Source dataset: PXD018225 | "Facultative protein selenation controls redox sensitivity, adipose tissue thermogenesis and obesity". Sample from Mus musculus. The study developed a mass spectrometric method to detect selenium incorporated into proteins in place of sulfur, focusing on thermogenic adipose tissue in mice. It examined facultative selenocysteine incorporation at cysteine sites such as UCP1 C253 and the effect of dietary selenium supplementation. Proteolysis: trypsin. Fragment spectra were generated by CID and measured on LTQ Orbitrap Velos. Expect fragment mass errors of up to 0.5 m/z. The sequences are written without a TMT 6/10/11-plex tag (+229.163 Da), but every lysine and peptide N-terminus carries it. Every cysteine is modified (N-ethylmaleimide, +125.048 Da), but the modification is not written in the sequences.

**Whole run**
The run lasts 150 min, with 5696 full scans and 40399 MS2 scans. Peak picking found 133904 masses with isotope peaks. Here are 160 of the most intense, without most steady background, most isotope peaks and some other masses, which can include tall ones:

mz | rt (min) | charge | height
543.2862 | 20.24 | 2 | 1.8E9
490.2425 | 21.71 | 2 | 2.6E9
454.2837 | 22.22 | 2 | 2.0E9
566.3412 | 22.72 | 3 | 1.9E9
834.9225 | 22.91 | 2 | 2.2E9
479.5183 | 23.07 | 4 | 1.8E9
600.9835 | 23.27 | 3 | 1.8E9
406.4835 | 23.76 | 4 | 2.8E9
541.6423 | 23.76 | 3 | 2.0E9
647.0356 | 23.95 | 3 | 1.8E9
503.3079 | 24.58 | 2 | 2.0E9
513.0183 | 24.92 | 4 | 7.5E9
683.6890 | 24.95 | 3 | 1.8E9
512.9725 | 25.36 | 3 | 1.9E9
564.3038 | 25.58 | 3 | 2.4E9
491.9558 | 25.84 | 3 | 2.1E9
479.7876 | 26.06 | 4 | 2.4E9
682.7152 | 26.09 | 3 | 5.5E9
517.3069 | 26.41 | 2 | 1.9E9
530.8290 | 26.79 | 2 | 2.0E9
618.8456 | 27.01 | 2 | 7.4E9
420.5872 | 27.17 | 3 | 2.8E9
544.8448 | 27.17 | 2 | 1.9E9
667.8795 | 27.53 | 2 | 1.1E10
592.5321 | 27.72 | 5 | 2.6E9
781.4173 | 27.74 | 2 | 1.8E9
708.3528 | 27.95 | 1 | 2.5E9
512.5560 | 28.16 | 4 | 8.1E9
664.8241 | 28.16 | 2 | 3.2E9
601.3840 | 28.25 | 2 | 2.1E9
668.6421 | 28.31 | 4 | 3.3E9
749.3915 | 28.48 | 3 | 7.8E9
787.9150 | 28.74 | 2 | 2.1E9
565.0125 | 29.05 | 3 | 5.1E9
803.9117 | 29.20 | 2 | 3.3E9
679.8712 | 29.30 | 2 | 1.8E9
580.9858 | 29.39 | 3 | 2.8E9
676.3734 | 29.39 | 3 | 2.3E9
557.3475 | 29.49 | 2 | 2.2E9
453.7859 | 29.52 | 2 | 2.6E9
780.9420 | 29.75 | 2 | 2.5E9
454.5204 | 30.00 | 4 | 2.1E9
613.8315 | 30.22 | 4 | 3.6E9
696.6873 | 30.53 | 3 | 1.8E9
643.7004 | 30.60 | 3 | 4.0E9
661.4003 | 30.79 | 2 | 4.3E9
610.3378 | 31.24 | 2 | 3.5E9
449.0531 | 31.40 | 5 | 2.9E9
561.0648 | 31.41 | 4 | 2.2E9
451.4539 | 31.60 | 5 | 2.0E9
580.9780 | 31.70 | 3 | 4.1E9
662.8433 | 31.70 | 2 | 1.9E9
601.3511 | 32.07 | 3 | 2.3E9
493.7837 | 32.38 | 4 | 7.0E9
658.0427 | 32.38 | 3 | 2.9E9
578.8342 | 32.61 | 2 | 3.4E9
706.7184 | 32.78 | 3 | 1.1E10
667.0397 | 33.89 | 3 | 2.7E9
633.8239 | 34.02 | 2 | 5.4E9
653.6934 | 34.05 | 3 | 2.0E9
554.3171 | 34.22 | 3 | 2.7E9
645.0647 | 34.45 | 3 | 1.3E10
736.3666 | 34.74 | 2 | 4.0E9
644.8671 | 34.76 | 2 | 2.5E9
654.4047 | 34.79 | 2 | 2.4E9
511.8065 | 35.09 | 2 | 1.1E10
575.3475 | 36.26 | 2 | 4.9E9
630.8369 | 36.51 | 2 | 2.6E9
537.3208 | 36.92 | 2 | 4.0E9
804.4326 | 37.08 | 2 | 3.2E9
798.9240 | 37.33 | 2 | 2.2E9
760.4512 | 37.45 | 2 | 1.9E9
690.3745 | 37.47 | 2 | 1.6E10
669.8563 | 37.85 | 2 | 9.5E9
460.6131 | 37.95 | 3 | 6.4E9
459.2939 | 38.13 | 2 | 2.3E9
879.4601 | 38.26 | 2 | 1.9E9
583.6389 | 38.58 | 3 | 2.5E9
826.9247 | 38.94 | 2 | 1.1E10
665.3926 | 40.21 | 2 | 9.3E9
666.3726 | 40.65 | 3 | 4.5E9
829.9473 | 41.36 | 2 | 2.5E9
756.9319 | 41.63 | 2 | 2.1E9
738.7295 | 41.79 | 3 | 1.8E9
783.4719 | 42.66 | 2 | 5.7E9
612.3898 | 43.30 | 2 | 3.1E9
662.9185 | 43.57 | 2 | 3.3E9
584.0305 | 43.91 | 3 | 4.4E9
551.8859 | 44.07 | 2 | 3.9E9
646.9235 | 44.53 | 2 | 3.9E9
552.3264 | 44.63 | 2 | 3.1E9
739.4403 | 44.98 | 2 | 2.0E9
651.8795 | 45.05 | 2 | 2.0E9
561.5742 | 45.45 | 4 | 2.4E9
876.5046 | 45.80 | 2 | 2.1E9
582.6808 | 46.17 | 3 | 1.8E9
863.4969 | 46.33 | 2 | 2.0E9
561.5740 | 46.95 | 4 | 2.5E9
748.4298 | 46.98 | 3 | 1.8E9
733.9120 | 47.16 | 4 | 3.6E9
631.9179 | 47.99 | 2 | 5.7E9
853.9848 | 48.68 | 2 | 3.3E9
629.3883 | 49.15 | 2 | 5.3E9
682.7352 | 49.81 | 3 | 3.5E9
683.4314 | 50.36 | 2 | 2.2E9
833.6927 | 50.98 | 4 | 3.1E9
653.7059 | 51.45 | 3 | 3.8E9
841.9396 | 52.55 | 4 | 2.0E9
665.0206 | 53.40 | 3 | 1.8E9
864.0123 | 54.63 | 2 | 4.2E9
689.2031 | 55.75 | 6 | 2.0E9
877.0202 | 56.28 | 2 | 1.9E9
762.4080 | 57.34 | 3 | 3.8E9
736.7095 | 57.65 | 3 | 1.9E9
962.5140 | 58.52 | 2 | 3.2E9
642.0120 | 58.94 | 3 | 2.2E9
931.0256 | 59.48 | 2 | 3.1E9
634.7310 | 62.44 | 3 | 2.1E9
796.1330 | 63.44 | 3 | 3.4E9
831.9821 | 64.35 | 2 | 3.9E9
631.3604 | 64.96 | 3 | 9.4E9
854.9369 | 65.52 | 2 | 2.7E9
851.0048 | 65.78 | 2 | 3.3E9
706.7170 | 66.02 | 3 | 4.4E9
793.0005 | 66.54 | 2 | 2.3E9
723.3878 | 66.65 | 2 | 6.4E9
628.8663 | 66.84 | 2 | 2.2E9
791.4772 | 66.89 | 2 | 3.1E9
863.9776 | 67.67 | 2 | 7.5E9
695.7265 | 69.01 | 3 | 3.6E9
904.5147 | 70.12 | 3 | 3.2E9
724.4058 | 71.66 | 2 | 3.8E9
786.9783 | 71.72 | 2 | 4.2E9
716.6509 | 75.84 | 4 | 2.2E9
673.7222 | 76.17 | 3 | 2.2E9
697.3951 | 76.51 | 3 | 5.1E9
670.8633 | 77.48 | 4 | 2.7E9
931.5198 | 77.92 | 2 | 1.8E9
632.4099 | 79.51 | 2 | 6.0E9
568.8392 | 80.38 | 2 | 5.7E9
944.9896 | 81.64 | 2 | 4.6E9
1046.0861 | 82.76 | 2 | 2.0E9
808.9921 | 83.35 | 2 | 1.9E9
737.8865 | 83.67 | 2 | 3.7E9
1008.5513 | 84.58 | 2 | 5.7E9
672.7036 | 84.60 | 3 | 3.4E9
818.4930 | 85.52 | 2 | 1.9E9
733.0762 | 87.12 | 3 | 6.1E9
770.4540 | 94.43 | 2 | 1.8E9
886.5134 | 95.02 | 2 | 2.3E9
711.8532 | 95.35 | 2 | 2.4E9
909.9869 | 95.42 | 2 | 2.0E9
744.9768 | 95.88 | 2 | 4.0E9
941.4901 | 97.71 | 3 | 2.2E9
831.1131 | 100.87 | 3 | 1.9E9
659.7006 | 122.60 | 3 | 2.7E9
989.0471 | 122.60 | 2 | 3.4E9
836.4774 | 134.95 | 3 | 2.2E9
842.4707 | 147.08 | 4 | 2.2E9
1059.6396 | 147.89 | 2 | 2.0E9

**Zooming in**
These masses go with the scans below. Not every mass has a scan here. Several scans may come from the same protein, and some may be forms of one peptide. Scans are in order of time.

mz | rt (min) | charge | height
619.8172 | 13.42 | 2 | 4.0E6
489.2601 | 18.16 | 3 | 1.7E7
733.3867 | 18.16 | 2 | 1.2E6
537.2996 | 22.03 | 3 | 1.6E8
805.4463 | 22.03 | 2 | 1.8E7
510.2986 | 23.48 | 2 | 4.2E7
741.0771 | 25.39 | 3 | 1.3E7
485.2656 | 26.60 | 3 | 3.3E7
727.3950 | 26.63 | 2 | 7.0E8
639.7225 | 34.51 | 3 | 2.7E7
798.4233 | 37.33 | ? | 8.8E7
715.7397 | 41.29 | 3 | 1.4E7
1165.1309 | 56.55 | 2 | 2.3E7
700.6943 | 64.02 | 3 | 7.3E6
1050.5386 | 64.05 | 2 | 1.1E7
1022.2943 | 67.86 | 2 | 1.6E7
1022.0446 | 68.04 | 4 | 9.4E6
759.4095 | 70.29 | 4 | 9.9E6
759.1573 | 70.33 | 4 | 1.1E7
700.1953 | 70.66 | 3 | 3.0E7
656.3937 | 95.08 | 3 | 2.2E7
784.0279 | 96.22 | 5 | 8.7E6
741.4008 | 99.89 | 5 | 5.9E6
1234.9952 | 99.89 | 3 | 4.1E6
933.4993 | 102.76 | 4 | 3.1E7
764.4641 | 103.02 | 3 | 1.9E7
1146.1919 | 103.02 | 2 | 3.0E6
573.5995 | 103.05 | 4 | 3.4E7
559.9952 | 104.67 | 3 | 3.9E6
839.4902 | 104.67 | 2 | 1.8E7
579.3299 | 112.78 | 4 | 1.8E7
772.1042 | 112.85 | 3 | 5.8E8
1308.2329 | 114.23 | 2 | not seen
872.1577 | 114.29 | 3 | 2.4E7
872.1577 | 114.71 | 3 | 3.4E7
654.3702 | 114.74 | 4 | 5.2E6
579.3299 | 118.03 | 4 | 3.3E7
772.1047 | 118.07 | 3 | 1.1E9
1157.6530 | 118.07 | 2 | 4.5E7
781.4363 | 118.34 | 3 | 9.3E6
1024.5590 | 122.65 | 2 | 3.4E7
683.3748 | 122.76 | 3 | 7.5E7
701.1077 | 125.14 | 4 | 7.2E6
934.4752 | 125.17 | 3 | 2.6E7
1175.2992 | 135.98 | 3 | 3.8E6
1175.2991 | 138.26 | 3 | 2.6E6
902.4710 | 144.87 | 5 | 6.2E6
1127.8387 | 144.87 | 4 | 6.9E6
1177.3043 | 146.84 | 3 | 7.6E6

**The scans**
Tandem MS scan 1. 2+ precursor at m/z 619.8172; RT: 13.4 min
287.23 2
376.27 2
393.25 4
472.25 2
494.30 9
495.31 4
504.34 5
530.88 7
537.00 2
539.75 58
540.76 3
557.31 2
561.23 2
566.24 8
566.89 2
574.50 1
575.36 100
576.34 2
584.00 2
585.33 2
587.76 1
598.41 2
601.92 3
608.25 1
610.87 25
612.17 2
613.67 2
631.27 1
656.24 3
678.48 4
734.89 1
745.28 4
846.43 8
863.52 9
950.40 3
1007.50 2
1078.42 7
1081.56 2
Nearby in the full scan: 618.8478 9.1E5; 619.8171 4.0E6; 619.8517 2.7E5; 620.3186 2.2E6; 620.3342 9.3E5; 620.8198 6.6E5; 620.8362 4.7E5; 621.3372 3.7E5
What each peak is: 376.27 (y5) | 504.34 (y6 +Q) | 745.28 (y9 +PSG) | 393.25 (b1 +Y) | 494.30 (b2 +T) | 678.48 (b4 +PS) | 863.52 (b6 +GQ) | 950.40 (b7 +S) | 1007.50 (b8 +G) | 1078.42 (b9 +A) | 610.87 (precursor-H2O^2)
Candidate: YTPSGQSGAAA (almost certain)

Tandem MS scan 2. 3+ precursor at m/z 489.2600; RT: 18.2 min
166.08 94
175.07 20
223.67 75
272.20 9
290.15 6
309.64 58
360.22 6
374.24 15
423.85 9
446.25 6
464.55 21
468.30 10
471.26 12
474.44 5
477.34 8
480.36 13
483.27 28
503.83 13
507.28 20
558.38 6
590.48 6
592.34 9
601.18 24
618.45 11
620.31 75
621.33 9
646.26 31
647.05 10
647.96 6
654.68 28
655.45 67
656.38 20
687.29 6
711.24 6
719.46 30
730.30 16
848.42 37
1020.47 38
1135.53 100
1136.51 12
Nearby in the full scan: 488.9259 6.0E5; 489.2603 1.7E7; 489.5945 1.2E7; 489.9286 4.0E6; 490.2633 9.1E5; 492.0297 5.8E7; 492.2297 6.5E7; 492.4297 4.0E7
What each peak is: 175.07 (y1 +R) | 166.08 (y2^2 +R) | 446.25 (y3 +D) | 223.67 (y3^2) | 309.64 (y5^2 +GD) | 374.24 (y6^2 +E) | 423.85 (y7^2 +V) | 480.36 (y8^2 +L) | 590.48 (y10^2 +YG) | 507.28 (b3 +GYG) | 620.31 (b4 +L) | 719.46 (b5 +V) | 360.22 (b5^2) | 848.42 (b6 +E) | 1020.47 (b8 +GD) | 1135.53 (b9 +D) | 646.26 (b10^2 +R) | 730.30 (y6-NH3) | 471.26 (y8-H2O^2) | 592.34 (a4) | 483.27 (precursor-H2O^3) | 621.33 (b4 iso1) | 1136.51 (b9 iso1)
Candidate: GYGLVEGDDRR (almost certain)

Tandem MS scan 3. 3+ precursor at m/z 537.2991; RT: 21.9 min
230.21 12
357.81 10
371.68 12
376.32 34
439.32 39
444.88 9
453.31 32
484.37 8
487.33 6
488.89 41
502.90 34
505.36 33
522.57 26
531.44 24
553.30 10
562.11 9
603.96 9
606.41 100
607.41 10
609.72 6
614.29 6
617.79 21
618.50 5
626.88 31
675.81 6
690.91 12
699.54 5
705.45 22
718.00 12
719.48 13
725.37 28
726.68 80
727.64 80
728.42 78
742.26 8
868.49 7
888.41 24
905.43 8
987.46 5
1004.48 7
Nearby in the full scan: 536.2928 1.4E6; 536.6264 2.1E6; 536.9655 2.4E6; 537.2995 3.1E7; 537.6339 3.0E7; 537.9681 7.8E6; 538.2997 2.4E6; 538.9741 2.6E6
What each peak is: 376.32 (y1 +K) | 505.36 (y2 +E) | 606.41 (y3 +T) | 705.45 (y4 +V) | 868.49 (y5 +Y) | 614.29 (b2 +RC) | 742.26 (b3 +Q) | 371.68 (b3^2) | 905.43 (b4 +Y) | 453.31 (b4^2) | 1004.48 (b5 +V) | 502.90 (b5^2) | 553.30 (b6^2 +T) | 617.79 (b7^2 +E) | 487.33 (y2-H2O) | 603.96 (y7-H2O^2) | 725.37 (b3-NH3) | 888.41 (b4-NH3) | 987.46 (b5-NH3) | 531.44 (precursor-H2O^3) | 607.41 (y3 iso1)
Candidate: RCQYVTEK (almost certain)

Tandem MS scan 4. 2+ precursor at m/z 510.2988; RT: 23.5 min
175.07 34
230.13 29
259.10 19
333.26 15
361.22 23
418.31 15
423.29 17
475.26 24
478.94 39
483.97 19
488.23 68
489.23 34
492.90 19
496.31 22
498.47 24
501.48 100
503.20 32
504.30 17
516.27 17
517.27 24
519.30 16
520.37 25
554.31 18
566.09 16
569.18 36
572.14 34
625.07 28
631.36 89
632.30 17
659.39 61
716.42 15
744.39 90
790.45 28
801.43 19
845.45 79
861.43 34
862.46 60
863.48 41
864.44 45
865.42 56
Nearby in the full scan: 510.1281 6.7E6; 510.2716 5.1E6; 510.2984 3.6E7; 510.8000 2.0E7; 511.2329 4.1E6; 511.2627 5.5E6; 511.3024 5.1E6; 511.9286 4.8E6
What each peak is: 175.07 (y1 +R) | 503.20 (y4 +NLT) | 659.39 (y6 +GV) | 361.22 (b1 +M) | 418.31 (b2 +G) | 517.27 (b3 +V) | 631.36 (b4 +N) | 744.39 (b5 +L) | 845.45 (b6 +T) | 259.10 (y2-NH3) | 333.26 (a1) | 716.42 (a5) | 501.48 (precursor-H2O^2) | 632.30 (b4 iso1)
Candidate: MGVNLTR (almost certain)

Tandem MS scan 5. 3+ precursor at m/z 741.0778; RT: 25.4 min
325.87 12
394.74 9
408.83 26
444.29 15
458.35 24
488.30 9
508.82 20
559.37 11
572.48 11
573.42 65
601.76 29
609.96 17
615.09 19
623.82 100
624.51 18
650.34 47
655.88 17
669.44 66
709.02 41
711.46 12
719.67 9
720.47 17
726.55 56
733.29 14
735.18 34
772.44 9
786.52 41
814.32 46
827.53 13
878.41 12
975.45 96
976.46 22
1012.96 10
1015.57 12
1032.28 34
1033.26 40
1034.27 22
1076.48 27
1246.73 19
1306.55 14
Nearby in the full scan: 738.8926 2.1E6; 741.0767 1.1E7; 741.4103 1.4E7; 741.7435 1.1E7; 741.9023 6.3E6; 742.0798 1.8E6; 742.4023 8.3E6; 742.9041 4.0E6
What each peak is: 650.34 (y6) | 325.87 (y6^2) | 878.41 (y7 +C) | 488.30 (y8^2 +P) | 1076.48 (y9 +T) | 1306.55 (y11 +TE) | 408.83 (b3^2 +KTQ) | 458.35 (b4^2 +V) | 508.82 (b5^2 +T) | 573.42 (b6^2 +E) | 1246.73 (b7 +T) | 623.82 (b7^2) | 786.52 (b9^2 +PC) | 615.09 (b7-H2O^2) | 559.37 (a1) | 975.45 (y8 or b13^2) | 735.18 (precursor-H2O^3)
Candidate: KTQVTETPCPPPSPR (almost certain)

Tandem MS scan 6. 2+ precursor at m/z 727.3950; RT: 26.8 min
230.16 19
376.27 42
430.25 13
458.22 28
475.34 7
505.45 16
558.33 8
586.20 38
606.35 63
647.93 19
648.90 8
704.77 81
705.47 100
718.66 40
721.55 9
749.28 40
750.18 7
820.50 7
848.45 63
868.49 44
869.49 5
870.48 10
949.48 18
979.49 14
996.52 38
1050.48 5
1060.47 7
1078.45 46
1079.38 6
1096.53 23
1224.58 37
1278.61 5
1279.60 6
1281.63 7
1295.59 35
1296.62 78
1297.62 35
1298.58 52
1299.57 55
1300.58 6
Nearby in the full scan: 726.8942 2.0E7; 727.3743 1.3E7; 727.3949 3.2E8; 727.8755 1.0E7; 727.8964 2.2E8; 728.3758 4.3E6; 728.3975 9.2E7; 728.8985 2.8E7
Against scan 3, the neutral mass is about 156.10 Da lighter. Recurring here: that scan's y1, y2, y3, y4 and y5. Moved by the same mass: scan 3's b2 to 458.22 (b1 here), b3 to 586.20 (b2 here), b4 to 749.28 (b3 here), b5 to 848.45 (b4 here).
What each peak is: 376.27 (y1 +K) | 505.45 (y2 +E) | 606.35 (y3 +T) | 705.47 (y4 +V) | 868.49 (y5 +Y) | 996.52 (y6 +Q) | 458.22 (b1 +C) | 586.20 (b2 +Q) | 749.28 (b3 +Y) | 848.45 (b4 +V) | 949.48 (b5 +T) | 1078.45 (b6 +E) | 979.49 (y6-NH3) | 1060.47 (b6-H2O) | 430.25 (a1) | 558.33 (a2) | 721.55 (a3) | 820.50 (a4) | 1050.48 (a6) | 718.66 (precursor-H2O^2) | 750.18 (b3 iso1) | 869.49 (y5 iso1) | 1079.38 (b6 iso1)
Candidate: CQYVTEK (almost certain)

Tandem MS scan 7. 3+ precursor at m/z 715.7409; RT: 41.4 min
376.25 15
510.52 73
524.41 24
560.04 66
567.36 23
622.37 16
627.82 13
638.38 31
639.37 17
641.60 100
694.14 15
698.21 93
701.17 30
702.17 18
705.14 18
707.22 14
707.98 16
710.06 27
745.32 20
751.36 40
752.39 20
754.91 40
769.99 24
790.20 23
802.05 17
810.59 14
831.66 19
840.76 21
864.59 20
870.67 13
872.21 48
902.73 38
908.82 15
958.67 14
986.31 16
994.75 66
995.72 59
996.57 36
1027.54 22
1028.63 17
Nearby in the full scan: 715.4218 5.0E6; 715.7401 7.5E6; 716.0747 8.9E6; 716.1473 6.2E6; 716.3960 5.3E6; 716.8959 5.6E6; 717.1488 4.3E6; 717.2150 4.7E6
What each peak is: 567.36 (y4) | 638.38 (y5 +A) | 751.36 (y6 +L) | 376.25 (y6^2) | 864.59 (y7 +L) | 1027.54 (y8 +Y) | 510.52 (b5^2) | 560.04 (b6^2 +V) | 641.60 (b7^2 +Y) | 698.21 (b8^2 +L) | 754.91 (b9^2 +L) | 790.20 (b10^2 +A) | 840.76 (b11^2 +T) | 986.31 (b13^2 +QY) | 831.66 (b11-H2O^2) | 710.06 (precursor-H2O^3) | 639.37 (y5 iso1) | 752.39 (y6 iso1) | 1028.63 (y8 iso1)
Candidate: KESSEVYLLATQYR (almost certain)

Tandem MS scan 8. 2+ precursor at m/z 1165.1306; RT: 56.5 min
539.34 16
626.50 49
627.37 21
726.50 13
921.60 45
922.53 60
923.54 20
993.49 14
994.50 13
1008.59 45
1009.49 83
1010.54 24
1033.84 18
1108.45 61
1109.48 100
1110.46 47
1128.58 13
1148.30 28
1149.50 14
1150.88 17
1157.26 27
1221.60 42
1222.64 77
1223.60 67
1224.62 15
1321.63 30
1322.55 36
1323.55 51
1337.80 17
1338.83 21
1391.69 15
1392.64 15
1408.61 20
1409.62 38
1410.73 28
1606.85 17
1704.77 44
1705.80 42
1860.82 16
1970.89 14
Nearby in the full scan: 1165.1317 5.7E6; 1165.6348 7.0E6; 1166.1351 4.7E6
What each peak is: 539.34 (y2 +YK) | 626.50 (y3 +S) | 921.60 (y6 +PVV) | 1008.59 (y7 +S) | 1221.60 (y9 +NV) | 993.49 (b7) | 1108.45 (b8 +D) | 1222.64 (b9 +N) | 1321.63 (b10 +V) | 1408.61 (b11 +S) | 1391.69 (b11-NH3) | 1223.60 (b9 iso1) | 1392.64 (b11-NH3 iso1)
Candidate: IQSSNSFDNVSPVVSYK (almost certain)

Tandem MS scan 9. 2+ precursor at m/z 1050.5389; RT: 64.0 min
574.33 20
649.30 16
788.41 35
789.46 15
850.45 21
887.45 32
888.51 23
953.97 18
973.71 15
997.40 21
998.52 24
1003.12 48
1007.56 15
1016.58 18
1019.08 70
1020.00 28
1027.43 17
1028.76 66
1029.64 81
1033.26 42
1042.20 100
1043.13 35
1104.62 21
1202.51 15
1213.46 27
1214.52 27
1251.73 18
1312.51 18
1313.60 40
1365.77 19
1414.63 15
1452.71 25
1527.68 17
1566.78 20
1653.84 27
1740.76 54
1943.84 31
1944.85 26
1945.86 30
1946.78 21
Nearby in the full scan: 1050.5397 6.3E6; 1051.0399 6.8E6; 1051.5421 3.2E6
What each peak is: 574.33 (y6) | 788.41 (y8 +TL) | 887.45 (y9 +V) | 1016.58 (y10 +E) | 649.30 (b4) | 850.45 (b6 +SN) | 997.40 (b7 +F) | 1213.46 (b9 +SE) | 1312.51 (b10 +V) | 998.52 (y10-H2O) | 789.46 (y8 iso1) | 888.51 (y9 iso1)
Candidate: MSSNSNFSEVTLAGLASR (highly likely)

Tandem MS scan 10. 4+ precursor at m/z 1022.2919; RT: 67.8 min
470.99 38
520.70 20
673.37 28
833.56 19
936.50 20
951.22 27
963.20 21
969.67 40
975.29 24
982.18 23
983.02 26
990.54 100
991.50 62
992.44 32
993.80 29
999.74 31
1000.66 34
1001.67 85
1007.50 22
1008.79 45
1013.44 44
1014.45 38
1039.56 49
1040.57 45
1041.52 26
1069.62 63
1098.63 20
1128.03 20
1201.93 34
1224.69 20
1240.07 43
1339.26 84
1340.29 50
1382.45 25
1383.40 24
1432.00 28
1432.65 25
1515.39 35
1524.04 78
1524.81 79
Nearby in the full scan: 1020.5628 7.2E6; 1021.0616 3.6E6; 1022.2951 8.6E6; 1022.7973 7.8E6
What each peak is: 1224.69 (y10) | 975.29 (y18^2) | 1240.07 (y21^2 +ATK) | 1339.26 (y23^2 +PT) | 951.22 (y25^3 +SS) | 1524.04 (y27^2 +PV) | 673.37 (b4) | 1039.56 (b8) | 1432.00 (b25^2) | 1382.45 (y12 or y24^2)
Candidate: DTLNPVAVPVSSPTATKPSPANTASPCTSN[Deamidated]INPPR (less likely); alternatively DTLNPVAVPVSSPTATKPSPANTASPCTSNIN[Deamidated]PPR (less likely)

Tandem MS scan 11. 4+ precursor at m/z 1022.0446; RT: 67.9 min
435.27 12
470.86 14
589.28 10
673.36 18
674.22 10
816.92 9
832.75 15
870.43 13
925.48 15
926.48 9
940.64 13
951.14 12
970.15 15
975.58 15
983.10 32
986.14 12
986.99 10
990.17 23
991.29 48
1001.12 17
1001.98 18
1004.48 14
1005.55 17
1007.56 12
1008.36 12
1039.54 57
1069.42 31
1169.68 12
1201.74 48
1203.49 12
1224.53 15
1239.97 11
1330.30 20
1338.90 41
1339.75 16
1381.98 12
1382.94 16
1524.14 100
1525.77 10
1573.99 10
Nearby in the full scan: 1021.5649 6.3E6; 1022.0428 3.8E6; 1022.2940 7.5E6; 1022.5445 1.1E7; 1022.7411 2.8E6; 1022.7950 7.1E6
What each peak is: 1239.97 (y21^2) | 1338.90 (y23^2 +PT) | 951.14 (y25^3 +SS) | 1524.14 (y27^2 +PV) | 673.36 (b4) | 435.27 (b6^2 +PV) | 940.64 (b7 +A) | 1039.54 (b8 +V) | 1069.42 (b17^2) | 674.22 (b4 iso1)
Candidate: DTLNPVAVPVSSPTATKPSPANTASPCTSNINPPR (highly likely)

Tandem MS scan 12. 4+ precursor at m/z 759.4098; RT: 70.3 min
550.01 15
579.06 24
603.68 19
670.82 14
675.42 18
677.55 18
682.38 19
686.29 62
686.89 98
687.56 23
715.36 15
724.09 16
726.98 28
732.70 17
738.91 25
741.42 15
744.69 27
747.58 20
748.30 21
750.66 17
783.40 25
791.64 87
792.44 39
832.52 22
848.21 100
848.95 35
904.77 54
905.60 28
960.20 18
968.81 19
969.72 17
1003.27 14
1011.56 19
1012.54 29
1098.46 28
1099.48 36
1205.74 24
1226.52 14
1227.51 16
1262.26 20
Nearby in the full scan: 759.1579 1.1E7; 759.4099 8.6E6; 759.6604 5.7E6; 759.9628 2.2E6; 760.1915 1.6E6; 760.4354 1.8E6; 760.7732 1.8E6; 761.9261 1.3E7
What each peak is: 682.38 (y6) | 1011.56 (y8 +CT) | 1098.46 (y9 +S) | 550.01 (y9^2) | 1226.52 (y10 +Q) | 726.98 (y12^2 +LL) | 579.06 (b8^2) | 686.29 (b10^2 +SQ) | 791.64 (b12^2 +PI) | 848.21 (b13^2 +L) | 904.77 (b14^2 +L) | 968.81 (b15^2 +Q) | 1012.54 (b16^2 +S) | 1003.27 (b16-H2O^2) | 783.40 (y7 or y13^2)
Candidate: RLEGIENDSQPILLQSCTGLVTHR at M+1 (more likely than not)

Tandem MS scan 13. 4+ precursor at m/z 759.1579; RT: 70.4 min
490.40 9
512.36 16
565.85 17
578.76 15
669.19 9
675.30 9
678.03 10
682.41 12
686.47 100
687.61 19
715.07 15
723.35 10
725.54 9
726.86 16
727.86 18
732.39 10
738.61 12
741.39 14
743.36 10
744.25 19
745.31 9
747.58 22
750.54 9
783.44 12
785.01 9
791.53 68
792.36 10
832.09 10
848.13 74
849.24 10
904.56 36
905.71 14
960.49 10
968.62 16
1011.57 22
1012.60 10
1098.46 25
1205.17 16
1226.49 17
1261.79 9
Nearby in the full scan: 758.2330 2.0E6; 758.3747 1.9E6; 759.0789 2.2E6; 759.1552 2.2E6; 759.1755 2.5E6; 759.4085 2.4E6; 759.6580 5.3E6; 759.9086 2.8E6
What each peak is: 512.36 (y4) | 682.41 (y6 +GL) | 1011.57 (y8 +CT) | 1098.46 (y9 +S) | 1226.49 (y10 +Q) | 726.86 (y12^2 +LL) | 832.09 (y14^2 +PI) | 578.76 (b8^2) | 686.47 (b10^2 +SQ) | 791.53 (b12^2 +PI) | 848.13 (b13^2 +L) | 904.56 (b14^2 +L) | 968.62 (b15^2 +Q) | 1205.17 (b19^2) | 1261.79 (b20^2 +L) | 783.44 (y7 or y13^2) | 1012.60 (y8 iso1)
Candidate: RLEGIENDSQPILLQSCTGLVTHR (highly likely)

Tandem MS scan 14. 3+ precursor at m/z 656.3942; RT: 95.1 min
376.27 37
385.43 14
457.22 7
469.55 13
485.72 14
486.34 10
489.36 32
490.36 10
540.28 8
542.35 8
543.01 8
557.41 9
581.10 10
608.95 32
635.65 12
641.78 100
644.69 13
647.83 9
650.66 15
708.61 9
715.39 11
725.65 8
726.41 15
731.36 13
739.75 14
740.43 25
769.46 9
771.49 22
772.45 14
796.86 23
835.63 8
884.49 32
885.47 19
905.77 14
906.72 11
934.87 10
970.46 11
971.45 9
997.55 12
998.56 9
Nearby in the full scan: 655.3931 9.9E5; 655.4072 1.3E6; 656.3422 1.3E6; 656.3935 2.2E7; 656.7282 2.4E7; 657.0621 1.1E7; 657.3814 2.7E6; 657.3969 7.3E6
What each peak is: 715.39 (y7) | 650.66 (precursor-H2O^3)
Candidate: SAITPGGLRLGAPALTSR (less likely); alternatively Q[Deamidated]VLTPSGLGVQPSPK (less likely)

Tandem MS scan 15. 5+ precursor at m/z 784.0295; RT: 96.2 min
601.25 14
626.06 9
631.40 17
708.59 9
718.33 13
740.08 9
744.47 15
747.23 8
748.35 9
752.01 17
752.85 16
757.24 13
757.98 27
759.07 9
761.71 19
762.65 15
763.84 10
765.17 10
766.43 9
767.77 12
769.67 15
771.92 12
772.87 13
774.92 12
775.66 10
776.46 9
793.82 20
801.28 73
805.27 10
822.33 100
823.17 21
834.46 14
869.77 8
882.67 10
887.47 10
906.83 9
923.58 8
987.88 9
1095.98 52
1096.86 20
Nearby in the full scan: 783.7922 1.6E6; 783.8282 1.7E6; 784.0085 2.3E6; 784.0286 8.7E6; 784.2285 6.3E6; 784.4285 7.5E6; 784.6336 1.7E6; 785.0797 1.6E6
What each peak is: -
Candidate: unassigned

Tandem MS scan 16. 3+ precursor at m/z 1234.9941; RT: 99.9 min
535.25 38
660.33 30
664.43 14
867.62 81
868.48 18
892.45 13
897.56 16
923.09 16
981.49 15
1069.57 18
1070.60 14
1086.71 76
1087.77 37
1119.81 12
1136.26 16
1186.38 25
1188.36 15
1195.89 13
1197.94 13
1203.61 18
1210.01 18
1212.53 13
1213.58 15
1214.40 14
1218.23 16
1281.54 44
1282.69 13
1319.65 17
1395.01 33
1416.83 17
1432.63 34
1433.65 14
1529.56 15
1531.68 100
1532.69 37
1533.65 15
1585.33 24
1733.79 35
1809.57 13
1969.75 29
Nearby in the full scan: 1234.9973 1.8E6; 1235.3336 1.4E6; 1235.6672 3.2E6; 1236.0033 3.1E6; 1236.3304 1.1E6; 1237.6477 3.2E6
What each peak is: 897.56 (y5) | 1069.57 (y7 +GD) | 535.25 (y7^2) | 1281.54 (y9 +PD) | 1733.79 (y13) | 867.62 (y13^2) | 981.49 (y15^2 +VE) | 1086.71 (y17^2 +PI) | 1136.26 (y18^2 +V) | 664.43 (b4) | 892.45 (b5 +C) | 1319.65 (b9) | 660.33 (b9^2) | 1432.63 (b10 +I) | 1531.68 (b11 +V) | 1969.75 (b15) | 1529.56 (b25^2) | 923.09 (y14-H2O^2) | 1212.53 (y20-H2O^2 or y20-NH3^2) | 1395.01 (b23-H2O^2 or y10) | 1070.60 (y7 iso1) | 1282.69 (y9 iso1) | 1433.65 (b10 iso1) | 1532.69 (b11 iso1)
Candidate: YASICQQNGIVPIVEPEILPDGDHDLKR (highly likely)

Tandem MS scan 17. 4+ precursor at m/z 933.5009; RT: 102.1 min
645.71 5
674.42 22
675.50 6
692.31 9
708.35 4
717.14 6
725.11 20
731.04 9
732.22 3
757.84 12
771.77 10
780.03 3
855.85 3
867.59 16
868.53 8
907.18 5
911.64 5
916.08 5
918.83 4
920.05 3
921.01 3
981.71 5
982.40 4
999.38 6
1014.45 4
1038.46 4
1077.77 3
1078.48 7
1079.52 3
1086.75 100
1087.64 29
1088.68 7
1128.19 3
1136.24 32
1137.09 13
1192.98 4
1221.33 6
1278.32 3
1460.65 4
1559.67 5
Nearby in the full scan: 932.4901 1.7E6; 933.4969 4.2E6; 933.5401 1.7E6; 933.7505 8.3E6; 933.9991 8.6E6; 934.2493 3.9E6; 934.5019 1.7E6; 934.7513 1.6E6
What each peak is: 867.59 (y13^2) | 981.71 (y15^2 +VE) | 1086.75 (y17^2 +PI) | 725.11 (y17^3) | 1136.24 (y18^2 +V) | 757.84 (y18^3) | 1221.33 (y20^2 +GI) | 1278.32 (y21^2 +N) | 692.31 (b4) | 1460.65 (b10) | 731.04 (b10^2) | 1559.67 (b11 +V) | 999.38 (b15^2) | 674.42 (b9^2 or b4-H2O)
Candidate: YAS[Formyl]ICQQNGIVPIVEPEILPDGDHDLKR (less likely)

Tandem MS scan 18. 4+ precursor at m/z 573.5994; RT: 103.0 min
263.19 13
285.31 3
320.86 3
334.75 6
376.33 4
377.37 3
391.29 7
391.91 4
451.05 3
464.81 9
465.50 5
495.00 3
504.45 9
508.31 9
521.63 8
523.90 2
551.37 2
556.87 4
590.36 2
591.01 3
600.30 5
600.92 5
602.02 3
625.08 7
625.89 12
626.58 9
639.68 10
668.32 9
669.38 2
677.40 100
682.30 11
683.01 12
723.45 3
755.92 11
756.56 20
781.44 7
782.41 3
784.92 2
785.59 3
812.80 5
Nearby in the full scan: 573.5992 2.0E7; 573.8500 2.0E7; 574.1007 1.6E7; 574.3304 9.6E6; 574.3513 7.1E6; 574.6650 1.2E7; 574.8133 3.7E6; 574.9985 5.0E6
What each peak is: 263.19 (y2 +PF) | 376.33 (y3 +I) | 723.45 (y6 +PHI) | 590.36 (y8^2 +VK) | 625.89 (y9^2 +A) | 682.30 (y10^2 +L) | 755.92 (y11^2 +F) | 504.45 (y11^3) | 812.80 (y12^2 +L) | 668.32 (b4) | 781.44 (b5 +L) | 464.81 (b6^2 +F) | 521.63 (b7^2 +L) | 556.87 (b8^2 +A) | 639.68 (b13^3) | 677.40 (b14^3 +I) | 551.37 (b3-H2O) | 669.38 (b4 iso1) | 782.41 (b5 iso1)
Candidate: HSDVLFLAVKPHIIPF (almost certain)

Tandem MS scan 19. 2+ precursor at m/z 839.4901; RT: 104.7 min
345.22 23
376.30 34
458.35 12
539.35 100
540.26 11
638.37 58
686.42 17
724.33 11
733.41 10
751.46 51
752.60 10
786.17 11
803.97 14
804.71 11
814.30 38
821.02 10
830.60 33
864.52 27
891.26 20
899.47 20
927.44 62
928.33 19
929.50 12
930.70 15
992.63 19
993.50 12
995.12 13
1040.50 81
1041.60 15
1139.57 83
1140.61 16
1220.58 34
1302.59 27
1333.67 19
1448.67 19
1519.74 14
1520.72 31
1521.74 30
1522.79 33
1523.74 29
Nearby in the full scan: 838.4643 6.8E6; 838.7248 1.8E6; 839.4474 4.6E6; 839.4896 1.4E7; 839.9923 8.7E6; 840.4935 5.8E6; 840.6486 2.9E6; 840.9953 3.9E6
What each peak is: 376.30 (y1 +K) | 539.35 (y2 +Y) | 638.37 (y3 +V) | 751.46 (y4 +L) | 864.52 (y5 +L) | 992.63 (y6 +Q) | 1220.58 (y7 +C) | 1333.67 (y8 +L) | 345.22 (b1 +D) | 458.35 (b2 +L) | 686.42 (b3 +C) | 814.30 (b4 +Q) | 927.44 (b5 +L) | 1040.50 (b6 +L) | 1139.57 (b7 +V) | 1302.59 (b8 +Y) | 733.41 (y4-H2O) | 899.47 (a5) | 830.60 (precursor-H2O^2) | 540.26 (y2 iso1) | 752.60 (y4 iso1) | 928.33 (b5 iso1) | 993.50 (y6 iso1) | 1041.60 (b6 iso1) | 1140.61 (b7 iso1)
Candidate: DLCQLLVYK (almost certain)

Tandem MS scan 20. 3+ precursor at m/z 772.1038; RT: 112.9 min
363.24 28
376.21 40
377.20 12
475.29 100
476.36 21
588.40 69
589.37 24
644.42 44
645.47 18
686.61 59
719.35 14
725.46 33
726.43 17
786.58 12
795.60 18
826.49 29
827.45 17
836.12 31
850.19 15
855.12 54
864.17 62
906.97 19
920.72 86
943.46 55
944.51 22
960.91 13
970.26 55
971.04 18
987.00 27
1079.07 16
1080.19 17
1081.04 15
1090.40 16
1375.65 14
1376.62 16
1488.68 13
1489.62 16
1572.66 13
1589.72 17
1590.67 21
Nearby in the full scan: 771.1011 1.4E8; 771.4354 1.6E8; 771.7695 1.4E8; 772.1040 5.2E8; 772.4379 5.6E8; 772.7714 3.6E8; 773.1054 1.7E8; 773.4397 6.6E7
What each peak is: 376.21 (y1 +K) | 475.29 (y2 +V) | 588.40 (y3 +L) | 725.46 (y4 +H) | 363.24 (y4^2) | 826.49 (y5 +T) | 686.61 (y9^2) | 836.12 (y12^2 +PSD) | 987.00 (y15^2 +STL) | 644.42 (b4) | 943.46 (b7 +PSD) | 1090.40 (b8 +F) | 1375.65 (b10 +CG) | 1488.68 (b11 +L) | 1589.72 (b12 +T) | 795.60 (b12^2) | 864.17 (b13^2 +H) | 920.72 (b14^2 +L) | 970.26 (b15^2 +V) | 786.58 (b12-H2O^2) | 855.12 (b13-H2O^2) | 960.91 (b15-H2O^2) | 377.20 (y1 iso1) | 476.36 (y2 iso1) | 589.37 (y3 iso1) | 645.47 (b4 iso1) | 726.43 (y4 iso1) | 827.45 (y5 iso1) | 944.51 (b7 iso1) | 1590.67 (b12 iso1)
Candidate: LSTLPSDFCGLTHLVK (almost certain)

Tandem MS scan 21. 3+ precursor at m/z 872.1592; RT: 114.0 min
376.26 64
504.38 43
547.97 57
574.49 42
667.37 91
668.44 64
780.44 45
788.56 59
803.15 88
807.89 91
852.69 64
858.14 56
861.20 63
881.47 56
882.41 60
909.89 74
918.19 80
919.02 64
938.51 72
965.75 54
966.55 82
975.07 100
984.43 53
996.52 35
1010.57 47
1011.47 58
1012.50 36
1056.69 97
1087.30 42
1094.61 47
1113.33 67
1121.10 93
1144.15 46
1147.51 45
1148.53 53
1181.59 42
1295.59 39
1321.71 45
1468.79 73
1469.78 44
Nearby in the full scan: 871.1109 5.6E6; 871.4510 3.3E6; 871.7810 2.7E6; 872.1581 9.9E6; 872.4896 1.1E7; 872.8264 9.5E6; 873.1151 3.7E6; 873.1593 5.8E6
What each peak is: 376.26 (y1 +K) | 504.38 (y2 +Q) | 667.37 (y3 +Y) | 780.44 (y4 +L) | 1010.57 (y6 +ET) | 1147.51 (y7 +H) | 574.49 (y7^2) | 938.51 (b6) | 1094.61 (b8 +GV) | 803.15 (b12^2) | 918.19 (b14^2 +ET) | 881.47 (y5 or b5)
Candidate: VNPCIGGVILFHETLYQK (almost certain)

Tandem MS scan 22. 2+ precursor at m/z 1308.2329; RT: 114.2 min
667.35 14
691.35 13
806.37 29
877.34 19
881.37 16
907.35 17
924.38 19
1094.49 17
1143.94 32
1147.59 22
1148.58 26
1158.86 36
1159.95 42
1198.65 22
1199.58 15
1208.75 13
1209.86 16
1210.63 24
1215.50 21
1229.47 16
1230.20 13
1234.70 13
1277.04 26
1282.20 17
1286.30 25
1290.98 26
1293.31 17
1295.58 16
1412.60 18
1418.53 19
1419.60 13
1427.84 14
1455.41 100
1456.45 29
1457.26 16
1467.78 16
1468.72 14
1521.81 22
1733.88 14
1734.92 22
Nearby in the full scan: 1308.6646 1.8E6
What each peak is: 1148.58 (y7) | 1295.58 (y8 +F) | 1521.81 (y10 +IL) | 1734.92 (y13 +GGV) | 1143.94 (y17^2) | 881.37 (b5) | 1094.49 (b8 +GGV) | 1467.78 (b11 +ILF) | 1733.88 (b13 +HE) | 1468.72 (b11 iso1)
Candidate: VNPCIGGVILFHETLYEK (highly likely)

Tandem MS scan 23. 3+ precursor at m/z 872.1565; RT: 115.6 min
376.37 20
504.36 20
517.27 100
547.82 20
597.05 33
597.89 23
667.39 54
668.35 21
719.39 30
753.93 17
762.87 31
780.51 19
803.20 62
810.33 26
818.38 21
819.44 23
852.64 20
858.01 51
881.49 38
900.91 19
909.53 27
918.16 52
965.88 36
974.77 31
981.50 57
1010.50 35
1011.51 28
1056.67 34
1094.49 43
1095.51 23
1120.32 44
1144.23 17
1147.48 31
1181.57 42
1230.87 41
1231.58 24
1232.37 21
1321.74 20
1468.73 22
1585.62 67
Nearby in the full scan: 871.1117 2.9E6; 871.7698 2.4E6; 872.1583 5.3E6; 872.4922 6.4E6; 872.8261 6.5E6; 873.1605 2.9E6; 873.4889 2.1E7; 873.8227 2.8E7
Same precursor as scan 21, but 2 min later. Recurring here: that scan's b12^2, b14^2, y1, y2, y3, y4, y6 and y7.
What each peak is: 376.37 (y1 +K) | 504.36 (y2 +Q) | 667.39 (y3 +Y) | 780.51 (y4 +L) | 881.49 (y5 +T) | 1010.50 (y6 +E) | 1147.48 (y7 +H) | 810.33 (y11^2) | 762.87 (y17^3) | 1094.49 (b8) | 547.82 (b8^2) | 803.20 (b12^2) | 918.16 (b14^2 +ET) | 974.77 (b15^2 +L) | 1120.32 (b17^2 +YQ) | 668.35 (y3 iso1) | 1011.51 (y6 iso1) | 1095.51 (b8 iso1)
Candidate: VNPCIGGVILFHETLYQK (almost certain)

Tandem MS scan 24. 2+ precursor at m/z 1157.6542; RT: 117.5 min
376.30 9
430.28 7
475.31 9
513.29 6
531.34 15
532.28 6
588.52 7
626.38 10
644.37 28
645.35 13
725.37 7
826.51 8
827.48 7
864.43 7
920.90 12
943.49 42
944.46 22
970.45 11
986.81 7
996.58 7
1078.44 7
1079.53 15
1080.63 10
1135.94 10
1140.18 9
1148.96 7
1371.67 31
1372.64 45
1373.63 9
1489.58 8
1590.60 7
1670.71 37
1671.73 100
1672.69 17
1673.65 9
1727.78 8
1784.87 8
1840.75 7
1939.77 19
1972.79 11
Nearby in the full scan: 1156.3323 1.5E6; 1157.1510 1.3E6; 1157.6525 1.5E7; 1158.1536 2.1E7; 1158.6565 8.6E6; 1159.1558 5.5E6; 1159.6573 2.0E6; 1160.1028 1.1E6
Same neutral mass as scan 20, in a different charge state, but 5 min later. The peaks in common include that scan's b14^2, b15^2, y1, y2, y3, y4, y5 and y15^2.
What each peak is: 376.30 (y1 +K) | 475.31 (y2 +V) | 588.52 (y3 +L) | 725.37 (y4 +H) | 826.51 (y5 +T) | 996.58 (y7 +GL) | 1371.67 (y9 +FC) | 1670.71 (y12 +PSD) | 986.81 (y15^2 +STL) | 430.28 (b2 +LS) | 531.34 (b3 +T) | 644.37 (b4 +L) | 943.49 (b7 +PSD) | 864.43 (b13^2) | 920.90 (b14^2 +L) | 970.45 (b15^2 +V) | 513.29 (b3-H2O) | 626.38 (b4-H2O) | 532.28 (b3 iso1) | 645.35 (b4 iso1) | 944.46 (b7 iso1)
Candidate: LSTLPSDFCGLTHLVK (almost certain)

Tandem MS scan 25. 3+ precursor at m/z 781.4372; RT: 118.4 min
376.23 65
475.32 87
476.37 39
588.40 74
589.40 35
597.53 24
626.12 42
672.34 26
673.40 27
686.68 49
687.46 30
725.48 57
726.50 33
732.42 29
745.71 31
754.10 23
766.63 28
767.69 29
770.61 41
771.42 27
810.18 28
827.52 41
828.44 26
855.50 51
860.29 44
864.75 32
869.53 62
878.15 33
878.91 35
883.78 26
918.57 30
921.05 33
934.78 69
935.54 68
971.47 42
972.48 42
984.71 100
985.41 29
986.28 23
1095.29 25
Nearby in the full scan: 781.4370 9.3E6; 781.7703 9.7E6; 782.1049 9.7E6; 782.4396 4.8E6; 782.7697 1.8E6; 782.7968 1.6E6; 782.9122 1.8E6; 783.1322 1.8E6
What each peak is: 376.23 (y1 +K) | 475.32 (y2 +V) | 588.40 (y3 +L) | 725.48 (y4 +H) | 686.68 (y9^2) | 672.34 (b4) | 971.47 (b7 +PSD) | 878.15 (b13^2) | 934.78 (b14^2 +L) | 589.40 (y3 iso1) | 726.50 (y4 iso1)
Candidate: LS[Formyl]TLPSDFCGLTHLVK (less likely); alternatively LST[Formyl]LPSDFCGLTHLVK (less likely)

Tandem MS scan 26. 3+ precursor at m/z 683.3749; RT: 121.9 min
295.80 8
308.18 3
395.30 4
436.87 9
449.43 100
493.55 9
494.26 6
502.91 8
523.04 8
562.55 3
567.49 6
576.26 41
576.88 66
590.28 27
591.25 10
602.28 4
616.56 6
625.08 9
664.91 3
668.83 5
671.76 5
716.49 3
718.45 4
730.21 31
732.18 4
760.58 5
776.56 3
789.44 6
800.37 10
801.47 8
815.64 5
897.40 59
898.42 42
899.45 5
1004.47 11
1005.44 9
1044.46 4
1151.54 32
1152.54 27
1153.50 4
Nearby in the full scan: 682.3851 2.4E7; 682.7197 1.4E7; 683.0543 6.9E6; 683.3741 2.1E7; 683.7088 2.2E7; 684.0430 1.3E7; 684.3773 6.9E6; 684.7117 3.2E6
What each peak is: 590.28 (y6) | 295.80 (y6^2) | 800.37 (y8 +PL) | 897.40 (y9 +P) | 449.43 (y9^2) | 1044.46 (y10 +F) | 523.04 (y10^2) | 718.45 (b4) | 789.44 (b5 +A) | 1004.47 (b7 +TN) | 1151.54 (b8 +F) | 576.26 (b8^2) | 625.08 (b9^2 +P) | 730.21 (b11^2 +PL) | 591.25 (y6 iso1) | 898.42 (y9 iso1) | 1005.44 (b7 iso1) | 1152.54 (b8 iso1)
Candidate: FDLLATNFPPLPGSSSR (highly likely)

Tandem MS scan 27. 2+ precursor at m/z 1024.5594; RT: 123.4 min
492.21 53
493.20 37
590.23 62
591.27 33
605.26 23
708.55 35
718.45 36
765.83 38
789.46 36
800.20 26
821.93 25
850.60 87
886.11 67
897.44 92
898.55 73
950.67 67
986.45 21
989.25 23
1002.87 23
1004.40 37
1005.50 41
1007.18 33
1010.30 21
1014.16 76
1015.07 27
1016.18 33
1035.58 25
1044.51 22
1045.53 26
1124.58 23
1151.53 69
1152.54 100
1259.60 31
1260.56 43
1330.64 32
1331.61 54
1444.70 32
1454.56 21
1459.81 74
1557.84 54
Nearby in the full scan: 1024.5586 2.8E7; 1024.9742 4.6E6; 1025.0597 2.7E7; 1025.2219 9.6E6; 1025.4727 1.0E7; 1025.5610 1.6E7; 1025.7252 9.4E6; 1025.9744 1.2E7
The same neutral mass as scan 26, at another charge, but 2 min later. Shared peaks include scan 26's b4, b5, b7, b8, y6, y8, y9 and y10.
What each peak is: 590.23 (y6) | 800.20 (y8 +PL) | 897.44 (y9 +P) | 1044.51 (y10 +F) | 1259.60 (y12 +TN) | 1330.64 (y13 +A) | 492.21 (b2 +FD) | 605.26 (b3 +L) | 718.45 (b4 +L) | 789.46 (b5 +A) | 1004.40 (b7 +TN) | 1151.53 (b8 +F) | 986.45 (b7-H2O)
Candidate: FDLLATNFPPLPGSSSR (almost certain)

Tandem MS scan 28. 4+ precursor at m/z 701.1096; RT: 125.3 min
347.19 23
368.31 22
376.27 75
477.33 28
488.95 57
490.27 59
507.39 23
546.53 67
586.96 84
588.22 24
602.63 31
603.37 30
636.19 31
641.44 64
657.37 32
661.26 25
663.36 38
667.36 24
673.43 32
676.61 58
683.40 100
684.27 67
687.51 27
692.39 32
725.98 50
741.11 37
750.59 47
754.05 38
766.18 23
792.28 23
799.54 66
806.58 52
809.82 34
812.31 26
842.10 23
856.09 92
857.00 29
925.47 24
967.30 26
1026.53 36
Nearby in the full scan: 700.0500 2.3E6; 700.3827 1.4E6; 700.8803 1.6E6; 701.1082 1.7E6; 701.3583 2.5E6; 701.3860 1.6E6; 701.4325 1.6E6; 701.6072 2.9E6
What each peak is: 376.27 (y1 +K) | 507.39 (y2 +M) | 368.31 (y4^2 +PM) | 792.28 (y5 +G) | 488.95 (y7^2 +PS) | 676.61 (y10^2 +FLD) | 741.11 (y11^2 +E) | 806.58 (y12^2 +M) | 842.10 (y13^2 +A) | 661.26 (b10^2) | 725.98 (b11^2 +E) | 799.54 (b12^2 +F) | 856.09 (b13^2 +L) | 667.36 (y10-H2O^2)
Candidate: VNPVEYSTAMEFLDPSGPMMK (almost certain)

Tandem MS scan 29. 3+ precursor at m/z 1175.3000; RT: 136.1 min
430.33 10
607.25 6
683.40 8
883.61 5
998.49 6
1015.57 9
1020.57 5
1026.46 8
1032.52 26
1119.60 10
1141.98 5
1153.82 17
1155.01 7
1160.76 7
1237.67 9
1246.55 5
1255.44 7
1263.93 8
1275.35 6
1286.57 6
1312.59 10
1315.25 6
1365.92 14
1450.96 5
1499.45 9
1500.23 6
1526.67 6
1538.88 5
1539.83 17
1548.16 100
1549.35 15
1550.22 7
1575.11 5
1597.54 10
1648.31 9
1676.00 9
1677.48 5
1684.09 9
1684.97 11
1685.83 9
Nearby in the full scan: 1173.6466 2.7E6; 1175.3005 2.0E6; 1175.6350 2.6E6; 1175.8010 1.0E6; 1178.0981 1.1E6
What each peak is: 1015.57 (y7) | 1315.25 (y23^2) | 1365.92 (y24^2 +T) | 1450.96 (y26^2 +AV) | 1499.45 (y27^2 +P) | 1548.16 (y28^2 +P) | 1597.54 (y29^2 +V) | 430.33 (b2 +TV) | 1119.60 (b20^2) | 1255.44 (b23^2 +ASI) | 1312.59 (b24^2 +N) | 1575.11 (b29^2) | 883.61 (y6-H2O) | 998.49 (y7-NH3) | 1526.67 (y12-H2O)
Candidate: TVPPAVTGVTFLSGGQSEEEASINLNAINK and a sodium ion in place of a proton (+21.982 Da), position not fixed by the fragments (about even)

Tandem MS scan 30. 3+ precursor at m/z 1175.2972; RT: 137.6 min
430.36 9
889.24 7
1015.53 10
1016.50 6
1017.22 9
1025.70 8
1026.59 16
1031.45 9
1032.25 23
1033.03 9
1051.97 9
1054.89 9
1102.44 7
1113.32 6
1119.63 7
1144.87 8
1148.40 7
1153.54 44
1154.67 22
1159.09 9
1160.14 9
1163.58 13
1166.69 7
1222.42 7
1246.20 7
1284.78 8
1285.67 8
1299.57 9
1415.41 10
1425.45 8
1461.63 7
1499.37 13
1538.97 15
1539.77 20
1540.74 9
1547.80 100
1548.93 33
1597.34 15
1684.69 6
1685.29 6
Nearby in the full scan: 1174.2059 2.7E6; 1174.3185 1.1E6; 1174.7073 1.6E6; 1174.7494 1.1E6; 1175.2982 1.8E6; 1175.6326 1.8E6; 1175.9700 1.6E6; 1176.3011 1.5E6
What each peak is: 1015.53 (y7) | 1113.32 (y19^2) | 1415.41 (y25^2) | 1499.37 (y27^2 +PA) | 1547.80 (y28^2 +P) | 1597.34 (y29^2 +V) | 430.36 (b2 +TV) | 1299.57 (b11) | 1119.63 (b20^2) | 1425.45 (b26^2) | 1461.63 (b27^2 +A) | 1246.20 (b23-H2O^2) | 1538.97 (y28-H2O^2 or b14-H2O) | 1016.50 (y7 iso1)
Candidate: TVPPAVTGVTFLSGGQSEEEASINLNAINK + a sodium ion in place of a proton (+21.982 Da) (site open) (about even)

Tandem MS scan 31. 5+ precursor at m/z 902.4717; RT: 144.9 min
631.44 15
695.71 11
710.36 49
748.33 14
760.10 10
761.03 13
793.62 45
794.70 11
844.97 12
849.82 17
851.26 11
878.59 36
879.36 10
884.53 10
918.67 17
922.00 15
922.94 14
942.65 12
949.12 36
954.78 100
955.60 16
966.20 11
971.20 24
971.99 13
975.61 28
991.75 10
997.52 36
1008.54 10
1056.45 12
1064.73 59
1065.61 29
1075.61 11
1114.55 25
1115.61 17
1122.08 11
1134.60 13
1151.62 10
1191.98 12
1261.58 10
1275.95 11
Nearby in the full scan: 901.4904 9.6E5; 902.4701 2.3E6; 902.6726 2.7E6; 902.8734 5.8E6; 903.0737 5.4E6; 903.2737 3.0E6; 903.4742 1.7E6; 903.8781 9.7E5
What each peak is: 793.62 (y11^2) | 878.59 (y13^2 +GL) | 1064.73 (y17^2) | 1275.95 (y21^2) | 954.78 (y24^3 +PTL) | 997.52 (y25^3 +Q) | 1114.55 (b8) | 1261.58 (b9 +F) | 1134.60 (b18^2) | 1115.61 (b8 iso1)
Candidate: GGSLQTCIFEEQPTLPVLLPTSSGLPPGWEEKQDDR (highly likely)

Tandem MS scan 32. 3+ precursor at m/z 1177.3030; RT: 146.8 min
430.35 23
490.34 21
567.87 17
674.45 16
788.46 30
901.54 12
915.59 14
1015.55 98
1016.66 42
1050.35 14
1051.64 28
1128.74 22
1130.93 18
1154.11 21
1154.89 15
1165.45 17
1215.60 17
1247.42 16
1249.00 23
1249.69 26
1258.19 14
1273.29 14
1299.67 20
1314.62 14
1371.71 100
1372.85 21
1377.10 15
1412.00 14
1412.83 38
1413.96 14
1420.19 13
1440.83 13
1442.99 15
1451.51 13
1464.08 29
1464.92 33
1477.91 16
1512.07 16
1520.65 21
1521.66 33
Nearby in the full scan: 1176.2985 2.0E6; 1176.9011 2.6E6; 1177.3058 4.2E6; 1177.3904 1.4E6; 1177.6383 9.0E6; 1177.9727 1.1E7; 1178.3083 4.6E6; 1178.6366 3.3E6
What each peak is: 490.34 (y2 +NK) | 674.45 (y4 +AI) | 788.46 (y5 +N) | 901.54 (y6 +L) | 1015.55 (y7 +N) | 1128.74 (y8 +I) | 1215.60 (y9 +S) | 430.35 (b2 +TV) | 1051.64 (b9) | 1299.67 (b11 +TF) | 1412.83 (b12 +L) | 1258.19 (b23^2) | 1371.71 (b25^2 +NL) | 1464.08 (b27^2 +NA) | 1520.65 (b28^2 +I) | 1512.07 (b28-H2O^2) | 1016.66 (y7 iso1) | 1413.96 (b12 iso1)
Candidate: TVPPAVTGVTFLS[Formyl]GGQSEEEASINLNAINK (less likely); alternatively TVPPAVTGVTFLSGGQS[Formyl]EEEASINLNAINK (less likely); alternatively TVPPAVTGVTFLSGGQSEEEAS[Formyl]INLNAINK (less likely)

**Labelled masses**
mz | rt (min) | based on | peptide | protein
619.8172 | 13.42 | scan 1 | YTPSGQSGAAA | Aldoa
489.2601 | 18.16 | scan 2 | GYGLVEGDDRR | Svil
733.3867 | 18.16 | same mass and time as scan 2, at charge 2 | GYGLVEGDDRR | Svil
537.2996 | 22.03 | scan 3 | RCQYVTEK | Aldoa (or a close relative)
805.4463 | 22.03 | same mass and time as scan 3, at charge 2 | RCQYVTEK | Aldoa (or a close relative)
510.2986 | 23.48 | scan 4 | MGVNLTR | Pycr2
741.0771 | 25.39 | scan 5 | KTQVTETPCPPPSPR | Klhdc4
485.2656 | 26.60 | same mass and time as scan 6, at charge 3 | CQYVTEK | Aldoa (or a close relative)
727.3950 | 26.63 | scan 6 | CQYVTEK | Aldoa (or a close relative)
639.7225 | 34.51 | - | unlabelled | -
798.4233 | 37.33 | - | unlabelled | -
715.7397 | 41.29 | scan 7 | KESSEVYLLATQYR | Mrm2
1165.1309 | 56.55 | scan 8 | IQSSNSFDNVSPVVSYK | Itgav
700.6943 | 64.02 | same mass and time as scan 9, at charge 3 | MSSNSNFSEVTLAGLASR | Svil
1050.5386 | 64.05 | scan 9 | MSSNSNFSEVTLAGLASR | Svil
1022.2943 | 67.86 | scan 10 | DTLNPVAVPVSSPTATKPSPANTASPCTSN[Deamidated]INPPR (only a guess) | Larp4, if the peptide is right
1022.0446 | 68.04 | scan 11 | DTLNPVAVPVSSPTATKPSPANTASPCTSNINPPR | Larp4
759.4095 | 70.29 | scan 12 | RLEGIENDSQPILLQSCTGLVTHR at M+1 (uncertain) | Svil, if the peptide is right
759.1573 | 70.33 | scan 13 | RLEGIENDSQPILLQSCTGLVTHR | Svil
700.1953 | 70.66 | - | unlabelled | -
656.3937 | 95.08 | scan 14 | SAITPGGLRLGAPALTSR (only a guess) | -
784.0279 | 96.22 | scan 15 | unlabelled | -
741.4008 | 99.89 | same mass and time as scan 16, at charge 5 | YASICQQNGIVPIVEPEILPDGDHDLKR | Aldoa (or a close relative)
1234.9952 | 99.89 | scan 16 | YASICQQNGIVPIVEPEILPDGDHDLKR | Aldoa (or a close relative)
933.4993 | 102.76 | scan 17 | YAS[Formyl]ICQQNGIVPIVEPEILPDGDHDLKR (only a guess) | Aldoa (or a close relative), if the peptide is right
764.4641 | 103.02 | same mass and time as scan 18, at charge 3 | HSDVLFLAVKPHIIPF | Pycr2 (or a close relative)
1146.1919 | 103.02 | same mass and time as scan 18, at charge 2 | HSDVLFLAVKPHIIPF | Pycr2 (or a close relative)
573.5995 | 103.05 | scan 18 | HSDVLFLAVKPHIIPF | Pycr2 (or a close relative)
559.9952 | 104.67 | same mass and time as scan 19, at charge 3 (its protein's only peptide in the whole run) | DLCQLLVYK | Grb10 (rests on one peptide)
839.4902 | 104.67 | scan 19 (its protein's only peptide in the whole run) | DLCQLLVYK | Grb10 (rests on one peptide)
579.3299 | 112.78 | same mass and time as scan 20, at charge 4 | LSTLPSDFCGLTHLVK | Lrrc59
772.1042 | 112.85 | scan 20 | LSTLPSDFCGLTHLVK | Lrrc59
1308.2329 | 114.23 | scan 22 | VNPCIGGVILFHETLYEK | Aldoa (or a close relative)
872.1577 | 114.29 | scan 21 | VNPCIGGVILFHETLYQK | Aldoa
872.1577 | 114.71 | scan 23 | VNPCIGGVILFHETLYQK | Aldoa
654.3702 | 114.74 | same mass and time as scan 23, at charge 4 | VNPCIGGVILFHETLYQK | Aldoa
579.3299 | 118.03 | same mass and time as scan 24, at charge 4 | LSTLPSDFCGLTHLVK | Lrrc59
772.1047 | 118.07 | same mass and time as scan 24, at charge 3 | LSTLPSDFCGLTHLVK | Lrrc59
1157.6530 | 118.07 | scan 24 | LSTLPSDFCGLTHLVK | Lrrc59
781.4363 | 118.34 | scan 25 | LS[Formyl]TLPSDFCGLTHLVK (only a guess) | Lrrc59, if the peptide is right
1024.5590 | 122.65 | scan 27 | FDLLATNFPPLPGSSSR | Larp4
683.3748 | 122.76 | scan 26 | FDLLATNFPPLPGSSSR | Larp4
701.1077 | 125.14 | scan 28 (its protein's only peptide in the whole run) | VNPVEYSTAMEFLDPSGPMMK | Smpd4 (rests on one peptide)
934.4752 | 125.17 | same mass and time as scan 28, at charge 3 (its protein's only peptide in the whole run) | VNPVEYSTAMEFLDPSGPMMK | Smpd4 (rests on one peptide)
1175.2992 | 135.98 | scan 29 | TVPPAVTGVTFLSGGQSEEEASINLNAINK with a sodium ion in place of a proton (+21.982 Da) (unlocalised) (only a guess) | Aldoa, if the peptide is right
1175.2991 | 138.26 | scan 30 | TVPPAVTGVTFLSGGQSEEEASINLNAINK plus a sodium ion in place of a proton (+21.982 Da), site not determined (only a guess) | Aldoa, if the peptide is right
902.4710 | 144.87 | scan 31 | GGSLQTCIFEEQPTLPVLLPTSSGLPPGWEEKQDDR | Nedd4
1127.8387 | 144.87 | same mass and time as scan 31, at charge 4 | GGSLQTCIFEEQPTLPVLLPTSSGLPPGWEEKQDDR | Nedd4
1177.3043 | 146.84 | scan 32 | TVPPAVTGVTFLS[Formyl]GGQSEEEASINLNAINK (only a guess) | Aldoa, if the peptide is right

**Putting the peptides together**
- Scans 1, 3, 6, 16, 21, 22 and 23: 6 peptides of Fructose-bisphosphate aldolase A (Aldoa, P05064). These scans cover residues 70-87, 174-208 and 343-353 of its 364 residues. 4 of the peptides could also come from a close relative. Scans 17, 29, 30 and 32 may belong here too.
- Scans 2, 9 and 13: 3 peptides of Supervillin (Svil, Q8K4L3). These scans cover residues 10-33, 1354-1371 and 1691-1701 of its 2170 residues. Scan 12 may belong here too.
- Scans 4 and 18: 2 peptides of Pyrroline-5-carboxylate reductase 2 (Pycr2, Q922Q4). These scans cover residues 48-54 and 62-77 of its 320 residues. 1 of the peptides could also come from a close relative.
- Scans 11, 26 and 27: 2 peptides of La-related protein 4 (Larp4, Q8BWW4). These scans cover residues 472-488 and 568-602 of its 719 residues. Scan 10 may belong here too.